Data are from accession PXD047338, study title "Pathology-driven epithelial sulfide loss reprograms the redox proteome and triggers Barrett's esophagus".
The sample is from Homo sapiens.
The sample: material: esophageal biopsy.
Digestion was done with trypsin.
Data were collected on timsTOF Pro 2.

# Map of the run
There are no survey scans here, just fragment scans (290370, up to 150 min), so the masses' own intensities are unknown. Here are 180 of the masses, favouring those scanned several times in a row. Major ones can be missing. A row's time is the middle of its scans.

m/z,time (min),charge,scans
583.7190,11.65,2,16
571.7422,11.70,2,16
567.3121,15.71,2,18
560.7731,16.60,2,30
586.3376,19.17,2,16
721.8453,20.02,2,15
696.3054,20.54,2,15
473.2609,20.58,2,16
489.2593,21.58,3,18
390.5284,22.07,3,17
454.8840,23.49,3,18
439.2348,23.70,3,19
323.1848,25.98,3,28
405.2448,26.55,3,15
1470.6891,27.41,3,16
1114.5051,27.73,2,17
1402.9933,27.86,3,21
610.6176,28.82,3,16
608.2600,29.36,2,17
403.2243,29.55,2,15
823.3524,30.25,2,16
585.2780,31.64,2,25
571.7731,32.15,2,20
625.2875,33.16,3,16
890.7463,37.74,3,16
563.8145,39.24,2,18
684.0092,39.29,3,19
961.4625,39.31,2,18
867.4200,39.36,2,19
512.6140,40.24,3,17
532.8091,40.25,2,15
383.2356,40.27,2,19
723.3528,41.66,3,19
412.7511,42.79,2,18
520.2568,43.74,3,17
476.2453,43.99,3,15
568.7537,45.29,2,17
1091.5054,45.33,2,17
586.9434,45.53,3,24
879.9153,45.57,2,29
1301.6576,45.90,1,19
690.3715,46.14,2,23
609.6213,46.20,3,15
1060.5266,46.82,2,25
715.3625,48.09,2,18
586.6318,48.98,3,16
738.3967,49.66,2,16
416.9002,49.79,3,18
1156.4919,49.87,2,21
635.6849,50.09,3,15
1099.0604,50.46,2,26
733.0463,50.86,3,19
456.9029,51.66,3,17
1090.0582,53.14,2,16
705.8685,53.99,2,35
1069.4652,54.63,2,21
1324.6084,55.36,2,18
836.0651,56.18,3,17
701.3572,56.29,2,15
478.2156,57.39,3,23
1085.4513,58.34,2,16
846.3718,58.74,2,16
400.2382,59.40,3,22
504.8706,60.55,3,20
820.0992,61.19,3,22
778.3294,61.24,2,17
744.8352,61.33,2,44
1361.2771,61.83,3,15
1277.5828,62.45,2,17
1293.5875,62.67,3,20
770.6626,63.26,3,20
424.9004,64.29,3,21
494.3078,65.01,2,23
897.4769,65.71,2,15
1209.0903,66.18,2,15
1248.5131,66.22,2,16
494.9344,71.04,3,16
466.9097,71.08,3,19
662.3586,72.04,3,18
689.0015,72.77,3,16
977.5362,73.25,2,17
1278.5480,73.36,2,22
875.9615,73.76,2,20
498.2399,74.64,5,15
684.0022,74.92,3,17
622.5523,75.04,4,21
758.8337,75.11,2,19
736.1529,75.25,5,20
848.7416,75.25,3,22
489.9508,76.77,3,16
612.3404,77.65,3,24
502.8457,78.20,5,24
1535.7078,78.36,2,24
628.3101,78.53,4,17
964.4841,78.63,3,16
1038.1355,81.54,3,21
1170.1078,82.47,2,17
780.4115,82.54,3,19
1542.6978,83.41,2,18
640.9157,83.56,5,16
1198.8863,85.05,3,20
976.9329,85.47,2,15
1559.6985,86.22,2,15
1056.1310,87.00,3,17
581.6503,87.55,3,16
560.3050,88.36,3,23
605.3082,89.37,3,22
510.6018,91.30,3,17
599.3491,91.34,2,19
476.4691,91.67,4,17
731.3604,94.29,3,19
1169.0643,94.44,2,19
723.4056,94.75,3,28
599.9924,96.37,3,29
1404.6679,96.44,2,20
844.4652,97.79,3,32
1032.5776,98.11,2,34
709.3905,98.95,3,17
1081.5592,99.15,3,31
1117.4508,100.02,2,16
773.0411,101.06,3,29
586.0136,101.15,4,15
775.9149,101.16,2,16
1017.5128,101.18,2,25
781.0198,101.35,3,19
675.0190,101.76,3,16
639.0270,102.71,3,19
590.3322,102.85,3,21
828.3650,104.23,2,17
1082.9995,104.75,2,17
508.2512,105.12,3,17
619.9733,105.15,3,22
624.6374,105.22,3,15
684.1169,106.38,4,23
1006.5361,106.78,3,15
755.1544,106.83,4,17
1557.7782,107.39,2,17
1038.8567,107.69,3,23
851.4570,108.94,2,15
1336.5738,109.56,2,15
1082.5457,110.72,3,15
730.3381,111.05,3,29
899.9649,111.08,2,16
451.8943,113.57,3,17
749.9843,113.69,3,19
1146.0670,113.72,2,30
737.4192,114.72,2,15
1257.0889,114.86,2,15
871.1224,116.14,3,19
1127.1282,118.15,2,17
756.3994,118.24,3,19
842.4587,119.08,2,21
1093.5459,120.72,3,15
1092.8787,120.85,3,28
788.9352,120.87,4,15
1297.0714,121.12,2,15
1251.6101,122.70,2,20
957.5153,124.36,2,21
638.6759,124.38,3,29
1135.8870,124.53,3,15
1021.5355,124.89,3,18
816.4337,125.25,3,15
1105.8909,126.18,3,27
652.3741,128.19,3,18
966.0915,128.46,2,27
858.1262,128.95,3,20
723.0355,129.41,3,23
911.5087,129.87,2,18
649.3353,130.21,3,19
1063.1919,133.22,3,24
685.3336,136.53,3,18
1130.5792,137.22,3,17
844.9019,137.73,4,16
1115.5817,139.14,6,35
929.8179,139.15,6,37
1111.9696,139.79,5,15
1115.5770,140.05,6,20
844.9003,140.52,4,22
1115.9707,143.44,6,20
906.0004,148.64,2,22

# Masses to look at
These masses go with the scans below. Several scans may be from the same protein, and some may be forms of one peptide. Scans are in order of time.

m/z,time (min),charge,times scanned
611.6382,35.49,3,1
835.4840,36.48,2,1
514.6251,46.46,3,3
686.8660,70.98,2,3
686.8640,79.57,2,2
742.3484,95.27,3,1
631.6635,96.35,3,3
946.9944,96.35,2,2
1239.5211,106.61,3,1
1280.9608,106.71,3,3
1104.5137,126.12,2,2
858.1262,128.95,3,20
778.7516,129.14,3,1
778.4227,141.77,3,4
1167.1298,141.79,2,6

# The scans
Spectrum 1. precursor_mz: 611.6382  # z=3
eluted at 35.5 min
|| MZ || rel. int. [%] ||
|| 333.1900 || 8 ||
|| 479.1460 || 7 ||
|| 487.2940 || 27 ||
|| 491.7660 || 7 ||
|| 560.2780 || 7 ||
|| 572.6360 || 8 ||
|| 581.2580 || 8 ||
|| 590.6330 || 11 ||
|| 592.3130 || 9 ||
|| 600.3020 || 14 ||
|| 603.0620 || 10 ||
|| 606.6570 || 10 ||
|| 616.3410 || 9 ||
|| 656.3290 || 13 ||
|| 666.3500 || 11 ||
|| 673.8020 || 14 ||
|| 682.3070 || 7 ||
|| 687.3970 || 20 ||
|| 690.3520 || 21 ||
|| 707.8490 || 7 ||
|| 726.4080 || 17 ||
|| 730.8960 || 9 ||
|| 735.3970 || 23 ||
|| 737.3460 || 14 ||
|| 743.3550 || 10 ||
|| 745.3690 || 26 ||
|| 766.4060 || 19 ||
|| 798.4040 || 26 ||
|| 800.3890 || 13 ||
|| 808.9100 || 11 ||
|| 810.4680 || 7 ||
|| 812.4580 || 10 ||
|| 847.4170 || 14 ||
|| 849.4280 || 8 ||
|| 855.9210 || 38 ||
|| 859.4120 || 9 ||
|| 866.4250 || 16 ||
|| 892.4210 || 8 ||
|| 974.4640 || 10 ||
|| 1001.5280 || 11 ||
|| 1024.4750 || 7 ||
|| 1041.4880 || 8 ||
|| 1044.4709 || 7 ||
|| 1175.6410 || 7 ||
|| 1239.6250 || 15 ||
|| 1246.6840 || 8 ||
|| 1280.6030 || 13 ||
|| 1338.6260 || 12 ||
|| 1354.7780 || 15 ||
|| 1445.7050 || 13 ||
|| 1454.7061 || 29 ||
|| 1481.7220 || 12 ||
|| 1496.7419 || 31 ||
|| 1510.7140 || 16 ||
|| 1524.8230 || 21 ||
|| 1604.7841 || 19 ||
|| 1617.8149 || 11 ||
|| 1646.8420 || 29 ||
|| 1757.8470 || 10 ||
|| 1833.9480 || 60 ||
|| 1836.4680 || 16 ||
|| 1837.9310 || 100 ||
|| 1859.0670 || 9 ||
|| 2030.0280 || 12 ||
Assignment: TDM(ox)DQIITSKEHLASK (strong, 90%)
Assignments: b_4 at 479.1460, y_9-18^2+ at 491.7660, y_6-18 at 666.3500, y_13-18^2+ at 726.4080, y_13^2+ at 735.3970, b_14^2+ at 800.3890, y_14^2+ at 808.9100, y_7 at 812.4580, y_15^2+ at 866.4250, y_12 at 1354.7780, b_13-18 at 1510.7140

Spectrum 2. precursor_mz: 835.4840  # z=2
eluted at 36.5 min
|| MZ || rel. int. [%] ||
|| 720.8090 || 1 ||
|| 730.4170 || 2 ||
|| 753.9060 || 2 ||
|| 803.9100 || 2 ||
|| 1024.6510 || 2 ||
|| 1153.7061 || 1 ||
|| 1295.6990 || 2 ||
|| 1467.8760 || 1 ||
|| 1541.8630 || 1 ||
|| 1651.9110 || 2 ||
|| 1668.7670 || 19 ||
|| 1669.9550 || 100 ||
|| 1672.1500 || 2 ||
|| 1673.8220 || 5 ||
Assignment: TTNTVEPLRGNLVKK (weak, 60%)
Assignments: b_14-17^2+ at 753.9060, y_9 at 1024.6510, y_10 at 1153.7061, y_13 at 1467.8760, p at 1669.9550

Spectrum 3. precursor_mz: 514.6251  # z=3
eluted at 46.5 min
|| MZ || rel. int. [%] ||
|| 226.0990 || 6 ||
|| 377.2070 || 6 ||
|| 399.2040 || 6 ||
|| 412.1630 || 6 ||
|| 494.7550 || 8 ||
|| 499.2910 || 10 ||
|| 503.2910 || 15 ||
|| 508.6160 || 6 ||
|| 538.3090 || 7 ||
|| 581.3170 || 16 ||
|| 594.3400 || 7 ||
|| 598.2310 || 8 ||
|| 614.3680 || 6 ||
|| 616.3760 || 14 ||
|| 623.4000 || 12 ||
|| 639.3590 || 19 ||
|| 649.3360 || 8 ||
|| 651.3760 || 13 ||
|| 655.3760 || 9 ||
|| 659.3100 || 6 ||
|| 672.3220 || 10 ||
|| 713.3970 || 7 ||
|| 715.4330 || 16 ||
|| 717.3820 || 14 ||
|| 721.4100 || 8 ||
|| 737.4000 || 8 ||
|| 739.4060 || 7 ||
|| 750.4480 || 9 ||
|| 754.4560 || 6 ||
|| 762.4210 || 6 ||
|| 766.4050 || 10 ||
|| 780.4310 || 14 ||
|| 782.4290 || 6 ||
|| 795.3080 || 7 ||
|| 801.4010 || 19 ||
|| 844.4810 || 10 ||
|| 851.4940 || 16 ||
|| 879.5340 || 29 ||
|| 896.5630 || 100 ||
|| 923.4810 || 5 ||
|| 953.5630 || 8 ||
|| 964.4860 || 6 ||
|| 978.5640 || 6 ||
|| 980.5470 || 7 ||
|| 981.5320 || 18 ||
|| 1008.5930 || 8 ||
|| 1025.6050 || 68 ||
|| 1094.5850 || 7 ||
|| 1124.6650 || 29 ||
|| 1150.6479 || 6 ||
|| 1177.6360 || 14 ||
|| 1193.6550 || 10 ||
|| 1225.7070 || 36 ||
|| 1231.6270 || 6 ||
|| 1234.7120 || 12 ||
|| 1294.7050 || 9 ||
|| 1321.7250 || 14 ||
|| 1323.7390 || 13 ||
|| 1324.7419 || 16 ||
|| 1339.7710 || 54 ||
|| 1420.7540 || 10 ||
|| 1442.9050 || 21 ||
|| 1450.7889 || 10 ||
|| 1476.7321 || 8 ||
Assignment: TTNTVEPLRGNLVK (strong, 90%)
Assignments: p-18^3+ at 508.6160, PLRGN internal at 538.3090, y_8-17 at 879.5340, y_8 at 896.5630, y_9-17 at 1008.5930, y_9 at 1025.6050, y_10 at 1124.6650, y_11 at 1225.7070, y_12 at 1339.7710

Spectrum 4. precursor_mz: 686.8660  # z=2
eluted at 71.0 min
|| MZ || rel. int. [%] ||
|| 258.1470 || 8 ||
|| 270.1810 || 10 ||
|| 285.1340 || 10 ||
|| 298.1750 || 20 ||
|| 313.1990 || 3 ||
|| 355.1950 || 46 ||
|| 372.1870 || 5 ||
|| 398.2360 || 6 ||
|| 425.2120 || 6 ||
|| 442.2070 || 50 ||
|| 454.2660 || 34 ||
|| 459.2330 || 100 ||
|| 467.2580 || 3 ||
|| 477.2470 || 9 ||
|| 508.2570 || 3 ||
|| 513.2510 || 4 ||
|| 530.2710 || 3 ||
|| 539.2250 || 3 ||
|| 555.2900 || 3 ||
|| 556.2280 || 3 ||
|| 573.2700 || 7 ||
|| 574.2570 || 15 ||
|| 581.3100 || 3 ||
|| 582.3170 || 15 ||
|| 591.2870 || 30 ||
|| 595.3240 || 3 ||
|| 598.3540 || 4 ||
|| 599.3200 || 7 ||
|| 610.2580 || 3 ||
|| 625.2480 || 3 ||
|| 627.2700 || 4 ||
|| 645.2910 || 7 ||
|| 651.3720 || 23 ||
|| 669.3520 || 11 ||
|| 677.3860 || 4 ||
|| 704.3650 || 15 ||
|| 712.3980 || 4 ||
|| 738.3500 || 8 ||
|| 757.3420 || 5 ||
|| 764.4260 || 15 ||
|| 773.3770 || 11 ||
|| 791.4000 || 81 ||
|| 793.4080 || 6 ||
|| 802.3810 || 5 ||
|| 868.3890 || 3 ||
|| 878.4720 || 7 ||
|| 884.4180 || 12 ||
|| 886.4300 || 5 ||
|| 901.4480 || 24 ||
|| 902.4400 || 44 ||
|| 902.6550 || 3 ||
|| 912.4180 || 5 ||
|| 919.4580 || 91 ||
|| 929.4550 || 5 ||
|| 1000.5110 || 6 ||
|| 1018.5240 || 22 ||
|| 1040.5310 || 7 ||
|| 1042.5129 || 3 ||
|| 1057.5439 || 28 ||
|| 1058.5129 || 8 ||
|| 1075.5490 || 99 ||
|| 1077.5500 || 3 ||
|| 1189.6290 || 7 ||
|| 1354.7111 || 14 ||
Assignment: KEPVAGSPFERR (very strong, 98%)
Assignments: b_2 at 258.1470, b_3 at 355.1950, b_4 at 454.2660, b_10-17^2+ at 513.2510, PFER internal at 530.2710, b_6 at 582.3170, b_11-17^2+ at 591.2870, b_7 at 669.3520, y_5 at 704.3650, y_6 at 791.4000, y_8-18 at 901.4480, y_8-17 at 902.4400, y_8 at 919.4580, y_9-18 at 1000.5110, y_9 at 1018.5240, b_10 at 1042.5129

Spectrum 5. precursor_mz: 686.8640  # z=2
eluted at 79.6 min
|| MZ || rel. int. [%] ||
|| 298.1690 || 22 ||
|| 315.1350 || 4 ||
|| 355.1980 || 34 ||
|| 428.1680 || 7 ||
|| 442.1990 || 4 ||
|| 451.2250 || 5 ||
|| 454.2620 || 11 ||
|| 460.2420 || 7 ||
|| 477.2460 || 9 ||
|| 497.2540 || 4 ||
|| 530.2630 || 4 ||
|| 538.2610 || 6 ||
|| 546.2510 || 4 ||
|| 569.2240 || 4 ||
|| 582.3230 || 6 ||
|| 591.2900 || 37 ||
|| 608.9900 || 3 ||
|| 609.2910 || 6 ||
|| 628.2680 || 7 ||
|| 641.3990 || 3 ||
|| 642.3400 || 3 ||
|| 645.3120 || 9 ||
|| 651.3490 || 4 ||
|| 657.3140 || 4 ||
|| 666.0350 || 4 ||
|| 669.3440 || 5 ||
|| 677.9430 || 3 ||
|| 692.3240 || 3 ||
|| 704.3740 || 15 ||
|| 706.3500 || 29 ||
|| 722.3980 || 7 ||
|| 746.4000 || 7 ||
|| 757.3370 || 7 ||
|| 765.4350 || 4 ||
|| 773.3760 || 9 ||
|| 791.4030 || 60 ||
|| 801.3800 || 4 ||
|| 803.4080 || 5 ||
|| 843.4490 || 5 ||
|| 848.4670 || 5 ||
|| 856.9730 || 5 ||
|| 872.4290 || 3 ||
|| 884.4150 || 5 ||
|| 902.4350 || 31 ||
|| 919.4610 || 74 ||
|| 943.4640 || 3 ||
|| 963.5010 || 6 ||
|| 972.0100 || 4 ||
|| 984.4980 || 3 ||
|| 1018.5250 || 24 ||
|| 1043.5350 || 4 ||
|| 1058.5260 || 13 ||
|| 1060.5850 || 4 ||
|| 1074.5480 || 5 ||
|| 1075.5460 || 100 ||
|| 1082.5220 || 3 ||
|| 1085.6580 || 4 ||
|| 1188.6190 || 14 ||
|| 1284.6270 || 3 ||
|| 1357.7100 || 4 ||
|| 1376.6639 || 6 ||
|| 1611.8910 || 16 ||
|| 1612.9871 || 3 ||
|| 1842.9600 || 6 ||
Same precursor as scan 4, but 9 min later. Shared peaks include scan 4's b_3, b_4, b_6, b_7, y_5, y_6, y_8 and y_9.
Assignment: KEPVAGSPFERR (strong, 90%)
Assignments: b_3 at 355.1980, y_8-18^2+ at 451.2250, b_4 at 454.2620, y_8^2+ at 460.2420, PFER internal at 530.2630, b_6 at 582.3230, b_11-17^2+ at 591.2900, b_7-18 at 651.3490, b_7 at 669.3440, y_5 at 704.3740, y_6 at 791.4030, y_8-17 at 902.4350, y_8 at 919.4610, y_9 at 1018.5250

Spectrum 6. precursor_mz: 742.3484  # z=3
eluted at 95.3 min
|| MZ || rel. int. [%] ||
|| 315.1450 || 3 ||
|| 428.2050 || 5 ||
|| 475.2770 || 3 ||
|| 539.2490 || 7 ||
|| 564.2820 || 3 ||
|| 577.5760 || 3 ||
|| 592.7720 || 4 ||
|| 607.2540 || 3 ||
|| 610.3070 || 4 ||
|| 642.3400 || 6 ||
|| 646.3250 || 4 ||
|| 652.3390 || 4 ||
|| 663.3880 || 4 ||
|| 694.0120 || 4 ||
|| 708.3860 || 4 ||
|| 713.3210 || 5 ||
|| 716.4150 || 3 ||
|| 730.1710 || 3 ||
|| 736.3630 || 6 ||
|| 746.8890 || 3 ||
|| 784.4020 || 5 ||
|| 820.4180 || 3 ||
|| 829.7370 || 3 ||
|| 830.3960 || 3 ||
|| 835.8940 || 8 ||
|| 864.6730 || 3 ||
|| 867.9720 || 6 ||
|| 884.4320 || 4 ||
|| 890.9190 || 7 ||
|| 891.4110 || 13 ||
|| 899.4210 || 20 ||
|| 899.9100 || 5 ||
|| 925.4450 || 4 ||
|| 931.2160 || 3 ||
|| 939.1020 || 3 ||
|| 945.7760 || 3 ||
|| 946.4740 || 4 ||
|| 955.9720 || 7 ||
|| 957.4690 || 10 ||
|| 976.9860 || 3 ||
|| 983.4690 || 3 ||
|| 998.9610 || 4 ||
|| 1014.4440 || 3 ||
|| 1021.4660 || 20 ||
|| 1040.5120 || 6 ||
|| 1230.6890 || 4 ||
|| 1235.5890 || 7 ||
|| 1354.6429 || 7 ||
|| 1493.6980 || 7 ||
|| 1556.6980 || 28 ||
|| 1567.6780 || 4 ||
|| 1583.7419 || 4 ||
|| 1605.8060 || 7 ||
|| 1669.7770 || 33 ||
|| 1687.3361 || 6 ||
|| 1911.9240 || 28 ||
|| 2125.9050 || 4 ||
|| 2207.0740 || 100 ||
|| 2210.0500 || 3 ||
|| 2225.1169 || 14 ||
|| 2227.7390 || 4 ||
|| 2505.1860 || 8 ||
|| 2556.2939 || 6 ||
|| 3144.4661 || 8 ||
Assignment: QWIQISDAVYHM(ox)VYEQAK (strong, 90%)
Assignments: b_2 at 315.1450, y_9^2+ at 592.7720, b_5-17 at 652.3390, p-18^3+ at 736.3630, y_7-64 at 820.4180, y_7 at 884.4320, y_15-17^2+ at 890.9190, y_15^2+ at 899.4210, b_8-17 at 925.4450, y_16^2+ at 955.9720, y_8 at 1021.4660, y_17-17^2+ at 1040.5120, y_11 at 1354.6429, y_13 at 1556.6980, y_14 at 1669.7770

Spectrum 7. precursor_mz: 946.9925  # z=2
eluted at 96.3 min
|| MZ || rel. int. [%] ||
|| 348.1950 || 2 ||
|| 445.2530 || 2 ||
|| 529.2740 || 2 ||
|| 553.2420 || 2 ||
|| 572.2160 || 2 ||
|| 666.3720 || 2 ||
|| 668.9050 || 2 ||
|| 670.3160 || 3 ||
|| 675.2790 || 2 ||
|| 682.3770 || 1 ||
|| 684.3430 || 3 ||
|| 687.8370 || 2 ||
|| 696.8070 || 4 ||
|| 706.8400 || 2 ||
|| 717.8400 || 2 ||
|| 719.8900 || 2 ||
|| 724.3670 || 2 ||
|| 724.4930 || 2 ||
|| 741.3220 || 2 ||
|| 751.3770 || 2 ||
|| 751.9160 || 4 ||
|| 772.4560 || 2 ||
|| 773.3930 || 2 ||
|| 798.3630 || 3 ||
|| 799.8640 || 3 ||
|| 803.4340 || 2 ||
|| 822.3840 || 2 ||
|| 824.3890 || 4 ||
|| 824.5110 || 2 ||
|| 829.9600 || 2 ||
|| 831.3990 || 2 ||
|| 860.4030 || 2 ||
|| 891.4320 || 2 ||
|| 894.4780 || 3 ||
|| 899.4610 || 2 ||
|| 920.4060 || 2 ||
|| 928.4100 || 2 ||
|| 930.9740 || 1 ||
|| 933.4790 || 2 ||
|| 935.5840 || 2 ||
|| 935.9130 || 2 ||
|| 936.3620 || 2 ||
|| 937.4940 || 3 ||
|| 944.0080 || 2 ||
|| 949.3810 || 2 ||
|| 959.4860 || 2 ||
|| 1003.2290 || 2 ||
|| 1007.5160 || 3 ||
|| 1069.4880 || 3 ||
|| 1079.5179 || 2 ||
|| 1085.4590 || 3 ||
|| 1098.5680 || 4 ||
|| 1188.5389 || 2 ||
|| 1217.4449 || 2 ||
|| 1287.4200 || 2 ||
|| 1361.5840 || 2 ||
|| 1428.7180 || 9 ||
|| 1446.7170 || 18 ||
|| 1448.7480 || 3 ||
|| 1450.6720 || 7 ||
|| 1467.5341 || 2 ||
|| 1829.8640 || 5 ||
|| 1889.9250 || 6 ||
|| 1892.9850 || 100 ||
Assignment: FSLVPHNYGLVLYENK (strong, 90%)
Assignments: b_3 at 348.1950, y_13^2+ at 773.3930, y_9 at 1098.5680, y_12-18 at 1428.7180, y_12 at 1446.7170

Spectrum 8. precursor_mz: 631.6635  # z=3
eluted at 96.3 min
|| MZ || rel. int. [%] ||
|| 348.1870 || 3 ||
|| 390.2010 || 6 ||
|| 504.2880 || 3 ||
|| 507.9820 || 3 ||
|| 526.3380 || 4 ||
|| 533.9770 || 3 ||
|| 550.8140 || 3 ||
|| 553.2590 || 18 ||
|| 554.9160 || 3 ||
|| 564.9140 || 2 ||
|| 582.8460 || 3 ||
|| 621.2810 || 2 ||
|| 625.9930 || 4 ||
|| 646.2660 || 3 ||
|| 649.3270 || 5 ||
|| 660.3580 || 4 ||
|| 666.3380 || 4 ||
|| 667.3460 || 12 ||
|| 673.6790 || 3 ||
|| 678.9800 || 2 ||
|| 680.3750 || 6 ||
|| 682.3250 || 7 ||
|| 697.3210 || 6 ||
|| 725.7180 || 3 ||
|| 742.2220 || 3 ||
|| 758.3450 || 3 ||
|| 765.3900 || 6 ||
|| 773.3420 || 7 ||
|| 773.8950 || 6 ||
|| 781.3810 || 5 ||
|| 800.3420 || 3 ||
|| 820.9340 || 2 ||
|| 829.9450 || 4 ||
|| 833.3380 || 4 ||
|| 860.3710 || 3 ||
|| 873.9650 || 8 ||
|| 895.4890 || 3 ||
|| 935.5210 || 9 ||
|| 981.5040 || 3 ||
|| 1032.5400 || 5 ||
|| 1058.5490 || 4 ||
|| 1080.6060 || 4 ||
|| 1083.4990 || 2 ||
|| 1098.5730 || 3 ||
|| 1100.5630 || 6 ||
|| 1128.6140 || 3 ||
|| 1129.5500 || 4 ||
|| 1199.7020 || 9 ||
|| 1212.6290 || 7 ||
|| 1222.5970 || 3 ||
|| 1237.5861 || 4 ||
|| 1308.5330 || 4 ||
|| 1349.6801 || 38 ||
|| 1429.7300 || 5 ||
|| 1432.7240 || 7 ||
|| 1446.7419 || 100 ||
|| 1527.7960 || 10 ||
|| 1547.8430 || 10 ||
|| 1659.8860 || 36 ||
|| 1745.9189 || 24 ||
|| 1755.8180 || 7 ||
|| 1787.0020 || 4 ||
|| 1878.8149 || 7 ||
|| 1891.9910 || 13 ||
The same neutral mass as scan 7, in a different charge state and at about the same time. The peaks in common include scan 7's b_3, y_9 and y_12.
Assignment: FSLVPHNYGLVLYENK (very strong, 99%)
Assignments: b_3 at 348.1870, y_3 at 390.2010, y_4 at 553.2590, p-17^3+ at 625.9930, y_5-17 at 649.3270, y_5 at 666.3380, PHNYGL internal at 682.3250, y_14-18^2+ at 820.9340, y_14^2+ at 829.9450, y_8 at 935.5210, y_9 at 1098.5730, y_10 at 1212.6290, y_11 at 1349.6801, y_12-17 at 1429.7300, y_12 at 1446.7419, y_13-18 at 1527.7960, y_15 at 1745.9189

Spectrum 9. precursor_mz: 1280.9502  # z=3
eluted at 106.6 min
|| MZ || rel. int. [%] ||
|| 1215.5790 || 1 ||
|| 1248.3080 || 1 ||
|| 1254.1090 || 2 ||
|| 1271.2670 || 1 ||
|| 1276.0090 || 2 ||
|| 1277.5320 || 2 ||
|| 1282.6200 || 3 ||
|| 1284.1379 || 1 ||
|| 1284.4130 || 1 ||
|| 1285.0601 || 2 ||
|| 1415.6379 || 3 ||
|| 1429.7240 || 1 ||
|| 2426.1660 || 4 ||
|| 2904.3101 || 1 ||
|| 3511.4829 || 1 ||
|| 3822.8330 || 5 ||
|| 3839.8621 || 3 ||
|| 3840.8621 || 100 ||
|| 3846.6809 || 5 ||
Assignment: AKQVVSVVQDEEVGLPFEASPESPPPAS(ph)PDGVTEIR (very weak, 30%)
Assignments: y_23^2+ at 1215.5790, p-98^3+ at 1248.3080, y_13 at 1415.6379, b_23 at 2426.1660, p at 3840.8621

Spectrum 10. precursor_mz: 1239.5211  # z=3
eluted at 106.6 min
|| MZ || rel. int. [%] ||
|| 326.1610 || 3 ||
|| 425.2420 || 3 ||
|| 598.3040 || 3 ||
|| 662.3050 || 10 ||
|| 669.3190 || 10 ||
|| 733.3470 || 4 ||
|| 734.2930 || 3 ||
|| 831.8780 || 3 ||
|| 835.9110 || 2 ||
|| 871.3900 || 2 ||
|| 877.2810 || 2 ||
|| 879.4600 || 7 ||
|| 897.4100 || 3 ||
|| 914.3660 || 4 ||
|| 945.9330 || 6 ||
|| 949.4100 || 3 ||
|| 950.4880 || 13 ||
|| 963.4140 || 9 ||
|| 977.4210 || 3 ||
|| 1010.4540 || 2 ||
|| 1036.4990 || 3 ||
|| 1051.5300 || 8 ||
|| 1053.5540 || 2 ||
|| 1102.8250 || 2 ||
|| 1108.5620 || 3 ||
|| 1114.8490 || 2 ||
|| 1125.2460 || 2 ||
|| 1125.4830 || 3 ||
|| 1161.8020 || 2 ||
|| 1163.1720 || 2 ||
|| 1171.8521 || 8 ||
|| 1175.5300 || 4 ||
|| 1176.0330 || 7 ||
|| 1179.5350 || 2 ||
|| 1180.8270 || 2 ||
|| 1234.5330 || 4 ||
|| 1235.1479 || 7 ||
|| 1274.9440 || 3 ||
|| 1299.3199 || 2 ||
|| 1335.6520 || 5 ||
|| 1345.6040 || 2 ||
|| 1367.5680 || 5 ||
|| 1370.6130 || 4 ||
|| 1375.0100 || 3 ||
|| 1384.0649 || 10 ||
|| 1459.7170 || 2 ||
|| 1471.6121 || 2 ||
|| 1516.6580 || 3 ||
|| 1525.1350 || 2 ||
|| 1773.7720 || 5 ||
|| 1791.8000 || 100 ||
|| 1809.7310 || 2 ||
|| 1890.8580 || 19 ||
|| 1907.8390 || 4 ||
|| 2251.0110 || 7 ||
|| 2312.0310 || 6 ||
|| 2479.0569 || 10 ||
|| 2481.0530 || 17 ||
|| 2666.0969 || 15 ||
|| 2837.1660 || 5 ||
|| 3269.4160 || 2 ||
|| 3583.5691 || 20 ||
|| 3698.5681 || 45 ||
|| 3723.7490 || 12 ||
Assignment: (pyro)-QSVDGKAPLATGEDDDDEVPDLVENFDEASKNEAN (strong, 90%)
Assignments: b_7-18^2+ at 326.1610, VPDL internal at 425.2420, y_6 at 662.3050, b_7 at 669.3190, y_7 at 733.3470, b_9 at 879.4600, y_17^2+ at 945.9330, b_10 at 950.4880, b_19^2+ at 963.4140, y_9 at 977.4210, y_18^2+ at 1010.4540, b_11 at 1051.5300, b_12 at 1108.5620, y_20^2+ at 1125.4830, b_23^2+ at 1175.5300, b_23^2+ M+1 at 1176.0330, y_12 at 1367.5680, b_26^2+ at 1370.6130, y_25^2+ at 1384.0649, y_16-18 at 1773.7720, y_16 at 1791.8000, b_18-17 at 1809.7310, y_17 at 1890.8580, b_19-18 at 1907.8390, b_22 at 2251.0110, b_24 at 2479.0569, y_24 at 2666.0969

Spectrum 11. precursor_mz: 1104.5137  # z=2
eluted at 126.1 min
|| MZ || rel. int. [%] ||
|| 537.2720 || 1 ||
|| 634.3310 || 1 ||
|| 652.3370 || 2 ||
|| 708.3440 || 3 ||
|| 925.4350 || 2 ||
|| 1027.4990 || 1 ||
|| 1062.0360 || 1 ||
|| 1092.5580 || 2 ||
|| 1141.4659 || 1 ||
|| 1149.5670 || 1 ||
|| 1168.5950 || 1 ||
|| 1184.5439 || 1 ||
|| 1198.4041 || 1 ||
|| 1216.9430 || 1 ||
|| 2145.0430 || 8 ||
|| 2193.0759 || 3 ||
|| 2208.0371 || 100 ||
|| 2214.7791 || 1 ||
Assignment: (pyro)-QWIQISDAVYHM(ox)VYEQAK (weak, 60%)
Assignments: b_5-18 at 634.3310, b_5 at 652.3370, b_8 at 925.4350, y_9 at 1184.5439, p at 2208.0371

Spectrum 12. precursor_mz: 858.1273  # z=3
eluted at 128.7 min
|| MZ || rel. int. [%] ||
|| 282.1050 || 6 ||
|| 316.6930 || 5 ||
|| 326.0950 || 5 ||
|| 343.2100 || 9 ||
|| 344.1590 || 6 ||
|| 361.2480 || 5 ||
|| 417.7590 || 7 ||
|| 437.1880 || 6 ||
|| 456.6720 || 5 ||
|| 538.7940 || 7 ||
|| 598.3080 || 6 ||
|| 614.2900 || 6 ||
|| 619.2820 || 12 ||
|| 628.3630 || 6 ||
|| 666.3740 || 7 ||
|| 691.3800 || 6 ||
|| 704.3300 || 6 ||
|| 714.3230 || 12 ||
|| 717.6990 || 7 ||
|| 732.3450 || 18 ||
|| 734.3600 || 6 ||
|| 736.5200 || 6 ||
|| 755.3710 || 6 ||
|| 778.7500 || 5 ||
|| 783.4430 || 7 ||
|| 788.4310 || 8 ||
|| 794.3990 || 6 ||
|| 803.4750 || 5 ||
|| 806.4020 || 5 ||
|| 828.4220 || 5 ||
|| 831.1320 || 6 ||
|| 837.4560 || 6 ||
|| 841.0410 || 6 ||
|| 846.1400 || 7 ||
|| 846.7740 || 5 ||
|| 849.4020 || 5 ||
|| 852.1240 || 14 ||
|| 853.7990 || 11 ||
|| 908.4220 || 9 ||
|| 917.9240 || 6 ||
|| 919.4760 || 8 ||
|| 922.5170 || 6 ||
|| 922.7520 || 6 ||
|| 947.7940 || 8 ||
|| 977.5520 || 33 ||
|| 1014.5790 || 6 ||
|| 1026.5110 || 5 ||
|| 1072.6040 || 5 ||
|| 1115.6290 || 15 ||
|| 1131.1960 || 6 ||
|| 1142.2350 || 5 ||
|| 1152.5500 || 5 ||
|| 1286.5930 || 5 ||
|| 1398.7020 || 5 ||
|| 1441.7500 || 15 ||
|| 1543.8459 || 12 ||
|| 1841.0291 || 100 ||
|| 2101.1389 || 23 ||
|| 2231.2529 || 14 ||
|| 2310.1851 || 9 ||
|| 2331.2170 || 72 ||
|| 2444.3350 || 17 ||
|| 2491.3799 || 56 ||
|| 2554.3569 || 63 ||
Assignment: QLTEM(ox)LPSILNQLGADSLTSLRR (strong, 90%)
Assignments: y_5^2+ at 316.6930, b_5 at 619.2820, p-18^3+ at 852.1240, y_18^2+ at 977.5520, y_14 at 1543.8459, y_17 at 1841.0291, y_19 at 2101.1389, y_21 at 2331.2170, y_22 at 2444.3350

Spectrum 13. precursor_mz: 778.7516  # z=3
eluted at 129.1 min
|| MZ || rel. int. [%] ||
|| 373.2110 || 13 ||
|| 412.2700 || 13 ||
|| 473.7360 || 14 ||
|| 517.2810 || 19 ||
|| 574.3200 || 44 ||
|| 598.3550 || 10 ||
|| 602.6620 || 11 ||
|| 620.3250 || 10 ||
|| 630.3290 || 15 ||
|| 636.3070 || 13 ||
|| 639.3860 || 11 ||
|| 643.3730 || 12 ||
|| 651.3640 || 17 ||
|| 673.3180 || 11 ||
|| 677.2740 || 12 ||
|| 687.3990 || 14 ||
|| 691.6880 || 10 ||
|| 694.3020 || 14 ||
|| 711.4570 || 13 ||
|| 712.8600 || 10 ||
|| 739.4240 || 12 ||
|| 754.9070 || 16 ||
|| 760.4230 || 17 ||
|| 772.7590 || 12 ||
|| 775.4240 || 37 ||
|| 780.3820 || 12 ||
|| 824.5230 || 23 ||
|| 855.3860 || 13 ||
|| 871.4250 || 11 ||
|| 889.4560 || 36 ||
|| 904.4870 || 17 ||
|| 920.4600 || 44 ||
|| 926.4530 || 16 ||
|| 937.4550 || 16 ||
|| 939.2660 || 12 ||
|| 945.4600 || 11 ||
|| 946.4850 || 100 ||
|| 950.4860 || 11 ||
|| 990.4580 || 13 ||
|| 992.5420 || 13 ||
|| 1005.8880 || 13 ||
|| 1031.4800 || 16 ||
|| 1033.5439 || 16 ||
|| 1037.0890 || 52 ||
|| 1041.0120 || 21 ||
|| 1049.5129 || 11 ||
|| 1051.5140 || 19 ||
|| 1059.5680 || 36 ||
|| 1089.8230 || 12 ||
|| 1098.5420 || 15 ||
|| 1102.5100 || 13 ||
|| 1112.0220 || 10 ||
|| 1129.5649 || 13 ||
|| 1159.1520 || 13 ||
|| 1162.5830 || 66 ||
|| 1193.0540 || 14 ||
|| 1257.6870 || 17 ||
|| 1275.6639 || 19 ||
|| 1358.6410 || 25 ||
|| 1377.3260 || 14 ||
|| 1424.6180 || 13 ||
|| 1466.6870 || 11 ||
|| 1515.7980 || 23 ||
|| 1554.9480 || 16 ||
Assignment: ILTSVDQYLELIGN(deam)SLPGTTAK (weak, 60%)
Assignments: y_10^2+ at 473.7360, y_6 at 574.3200, y_13^2+ at 651.3640, y_7 at 687.3990, p-18^3+ at 772.7590, y_9 at 889.4560, b_8 at 920.4600, y_10 at 946.4850, b_9 at 1033.5439, y_11 at 1059.5680, b_10 at 1162.5830, b_11-18 at 1257.6870, b_11 at 1275.6639

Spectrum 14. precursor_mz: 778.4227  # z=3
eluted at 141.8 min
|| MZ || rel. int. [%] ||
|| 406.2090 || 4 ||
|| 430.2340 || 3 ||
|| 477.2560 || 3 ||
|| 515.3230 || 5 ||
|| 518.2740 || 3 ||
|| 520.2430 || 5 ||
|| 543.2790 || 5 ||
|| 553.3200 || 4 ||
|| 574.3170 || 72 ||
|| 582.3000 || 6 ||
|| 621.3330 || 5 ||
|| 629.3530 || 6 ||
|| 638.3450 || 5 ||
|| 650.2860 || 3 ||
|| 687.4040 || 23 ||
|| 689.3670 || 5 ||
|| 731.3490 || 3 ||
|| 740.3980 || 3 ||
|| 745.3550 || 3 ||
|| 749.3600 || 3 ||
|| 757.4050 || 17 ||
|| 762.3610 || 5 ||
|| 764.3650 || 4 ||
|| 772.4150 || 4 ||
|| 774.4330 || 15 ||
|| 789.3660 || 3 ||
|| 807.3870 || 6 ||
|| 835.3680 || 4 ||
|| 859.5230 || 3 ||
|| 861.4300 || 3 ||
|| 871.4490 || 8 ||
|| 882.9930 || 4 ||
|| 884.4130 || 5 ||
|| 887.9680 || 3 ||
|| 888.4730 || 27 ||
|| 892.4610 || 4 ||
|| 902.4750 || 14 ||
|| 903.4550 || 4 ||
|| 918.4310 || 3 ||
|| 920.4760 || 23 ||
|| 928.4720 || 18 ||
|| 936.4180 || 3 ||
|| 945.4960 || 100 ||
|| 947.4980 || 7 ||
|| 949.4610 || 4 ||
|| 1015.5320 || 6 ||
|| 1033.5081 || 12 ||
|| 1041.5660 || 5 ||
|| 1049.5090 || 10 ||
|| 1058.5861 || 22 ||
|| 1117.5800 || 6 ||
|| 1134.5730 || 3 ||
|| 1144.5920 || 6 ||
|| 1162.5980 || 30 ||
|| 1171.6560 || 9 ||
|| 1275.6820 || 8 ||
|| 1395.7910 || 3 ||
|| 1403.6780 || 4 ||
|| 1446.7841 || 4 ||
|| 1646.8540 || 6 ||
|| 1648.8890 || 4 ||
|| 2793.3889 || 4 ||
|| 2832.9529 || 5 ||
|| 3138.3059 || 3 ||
Assignment: ILTSVDQYLELIGNSLPGTTAK (strong, 90%)
Assignments: y_6 at 574.3170, b_6 at 629.3530, y_7 at 687.4040, b_7 at 757.4050, p-18^3+ at 772.4150, y_8 at 774.4330, y_9-17 at 871.4490, y_9 at 888.4730, b_8-17 at 903.4550, b_8 at 920.4760, y_10-17 at 928.4720, y_10 at 945.4960, b_9-18 at 1015.5320, y_11-17 at 1041.5660, y_11 at 1058.5861, b_10-18 at 1144.5920, b_10 at 1162.5980, y_12 at 1171.6560, b_11 at 1275.6820, y_14-18 at 1395.7910, b_15 at 1646.8540

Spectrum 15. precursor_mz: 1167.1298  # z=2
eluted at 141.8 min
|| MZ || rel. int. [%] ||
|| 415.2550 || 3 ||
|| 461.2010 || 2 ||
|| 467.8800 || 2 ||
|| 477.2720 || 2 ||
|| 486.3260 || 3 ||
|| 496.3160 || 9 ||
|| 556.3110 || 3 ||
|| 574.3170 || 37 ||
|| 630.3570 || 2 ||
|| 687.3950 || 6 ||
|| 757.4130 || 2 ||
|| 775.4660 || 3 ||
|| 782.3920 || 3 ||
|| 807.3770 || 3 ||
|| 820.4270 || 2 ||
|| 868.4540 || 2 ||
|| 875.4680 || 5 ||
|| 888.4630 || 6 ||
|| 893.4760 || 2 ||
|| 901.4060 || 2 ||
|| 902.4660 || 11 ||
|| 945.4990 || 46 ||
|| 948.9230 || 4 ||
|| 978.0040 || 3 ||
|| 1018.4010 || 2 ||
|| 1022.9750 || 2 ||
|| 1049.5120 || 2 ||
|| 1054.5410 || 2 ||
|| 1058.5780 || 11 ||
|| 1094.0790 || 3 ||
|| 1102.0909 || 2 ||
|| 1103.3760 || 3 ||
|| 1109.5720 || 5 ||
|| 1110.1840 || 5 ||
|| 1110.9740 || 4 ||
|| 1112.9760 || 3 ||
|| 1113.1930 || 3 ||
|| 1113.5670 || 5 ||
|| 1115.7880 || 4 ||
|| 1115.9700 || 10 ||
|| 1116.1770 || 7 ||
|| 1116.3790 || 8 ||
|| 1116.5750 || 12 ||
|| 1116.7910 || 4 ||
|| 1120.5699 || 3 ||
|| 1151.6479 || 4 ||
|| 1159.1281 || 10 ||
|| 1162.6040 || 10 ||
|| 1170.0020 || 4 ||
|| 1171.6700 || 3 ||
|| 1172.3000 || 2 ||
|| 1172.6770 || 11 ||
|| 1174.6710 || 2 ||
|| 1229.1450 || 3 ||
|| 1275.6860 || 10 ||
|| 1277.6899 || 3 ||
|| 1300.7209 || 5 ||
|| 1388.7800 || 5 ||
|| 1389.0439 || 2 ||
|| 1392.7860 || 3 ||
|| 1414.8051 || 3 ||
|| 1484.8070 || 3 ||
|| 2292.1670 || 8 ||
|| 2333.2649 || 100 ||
The same neutral mass as scan 14, at another charge and at about the same time. Recurring here: that scan's b_10, b_11, y_6, y_7, y_9, y_10, y_11 and y_12.
Assignment: ILTSVDQYLELIGNSLPGTTAK (strong, 90%)
Assignments: b_4 at 415.2550, y_5 at 477.2720, b_5-18 at 496.3160, y_6-18 at 556.3110, y_6 at 574.3170, y_7 at 687.3950, b_7 at 757.4130, y_9 at 888.4630, b_8-18 at 902.4660, y_10 at 945.4990, y_11 at 1058.5780, y_21-17^2+ at 1102.0909, b_10 at 1162.6040, y_12 at 1171.6700, b_11 at 1275.6860, y_13 at 1300.7209, b_12 at 1388.7800, p at 2333.2649

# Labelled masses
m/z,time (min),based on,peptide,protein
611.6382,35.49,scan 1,TDM(ox)DQIITSKEHLASK,NIBAN2
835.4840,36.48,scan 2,TTNTVEPLRGNLVKK (uncertain),"LY6D, if the peptide is right"
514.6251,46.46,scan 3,TTNTVEPLRGNLVK,LY6D
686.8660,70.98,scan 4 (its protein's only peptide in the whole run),KEPVAGSPFERR,HIC2 (rests on one peptide)
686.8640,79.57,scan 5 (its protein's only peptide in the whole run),KEPVAGSPFERR,HIC2 (rests on one peptide)
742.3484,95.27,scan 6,QWIQISDAVYHM(ox)VYEQAK,NIBAN2
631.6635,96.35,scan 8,FSLVPHNYGLVLYENK,NIBAN2
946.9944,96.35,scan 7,FSLVPHNYGLVLYENK,NIBAN2
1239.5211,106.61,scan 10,(pyro)-QSVDGKAPLATGEDDDDEVPDLVENFDEASKNEAN,BTF3
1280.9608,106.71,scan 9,AKQVVSVVQDEEVGLPFEASPESPPPAS(ph)PDGVTEIR (only a guess),"NIBAN2, if the peptide is right"
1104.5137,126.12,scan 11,(pyro)-QWIQISDAVYHM(ox)VYEQAK (uncertain),"NIBAN2, if the peptide is right"
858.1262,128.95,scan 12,QLTEM(ox)LPSILNQLGADSLTSLRR,BTF3
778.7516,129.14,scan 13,ILTSVDQYLELIGN(deam)SLPGTTAK (uncertain),"NIBAN2, if the peptide is right"
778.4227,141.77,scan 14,ILTSVDQYLELIGNSLPGTTAK,NIBAN2
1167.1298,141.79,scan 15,ILTSVDQYLELIGNSLPGTTAK,NIBAN2

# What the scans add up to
- Scans 1, 6, 7, 8, 14 and 15: 4 peptides of Protein Niban 2 (NIBAN2, Q96TA1). These scans cover residues 89-104, 124-145, 267-284 and 307-322 of its 746 residues. Scans 9, 11 and 13 may belong here too.
- Scans 10 and 12: 2 peptides of Transcription factor BTF3 (BTF3, P20290). These scans cover residues 142-164 and 172-206 of its 206 residues.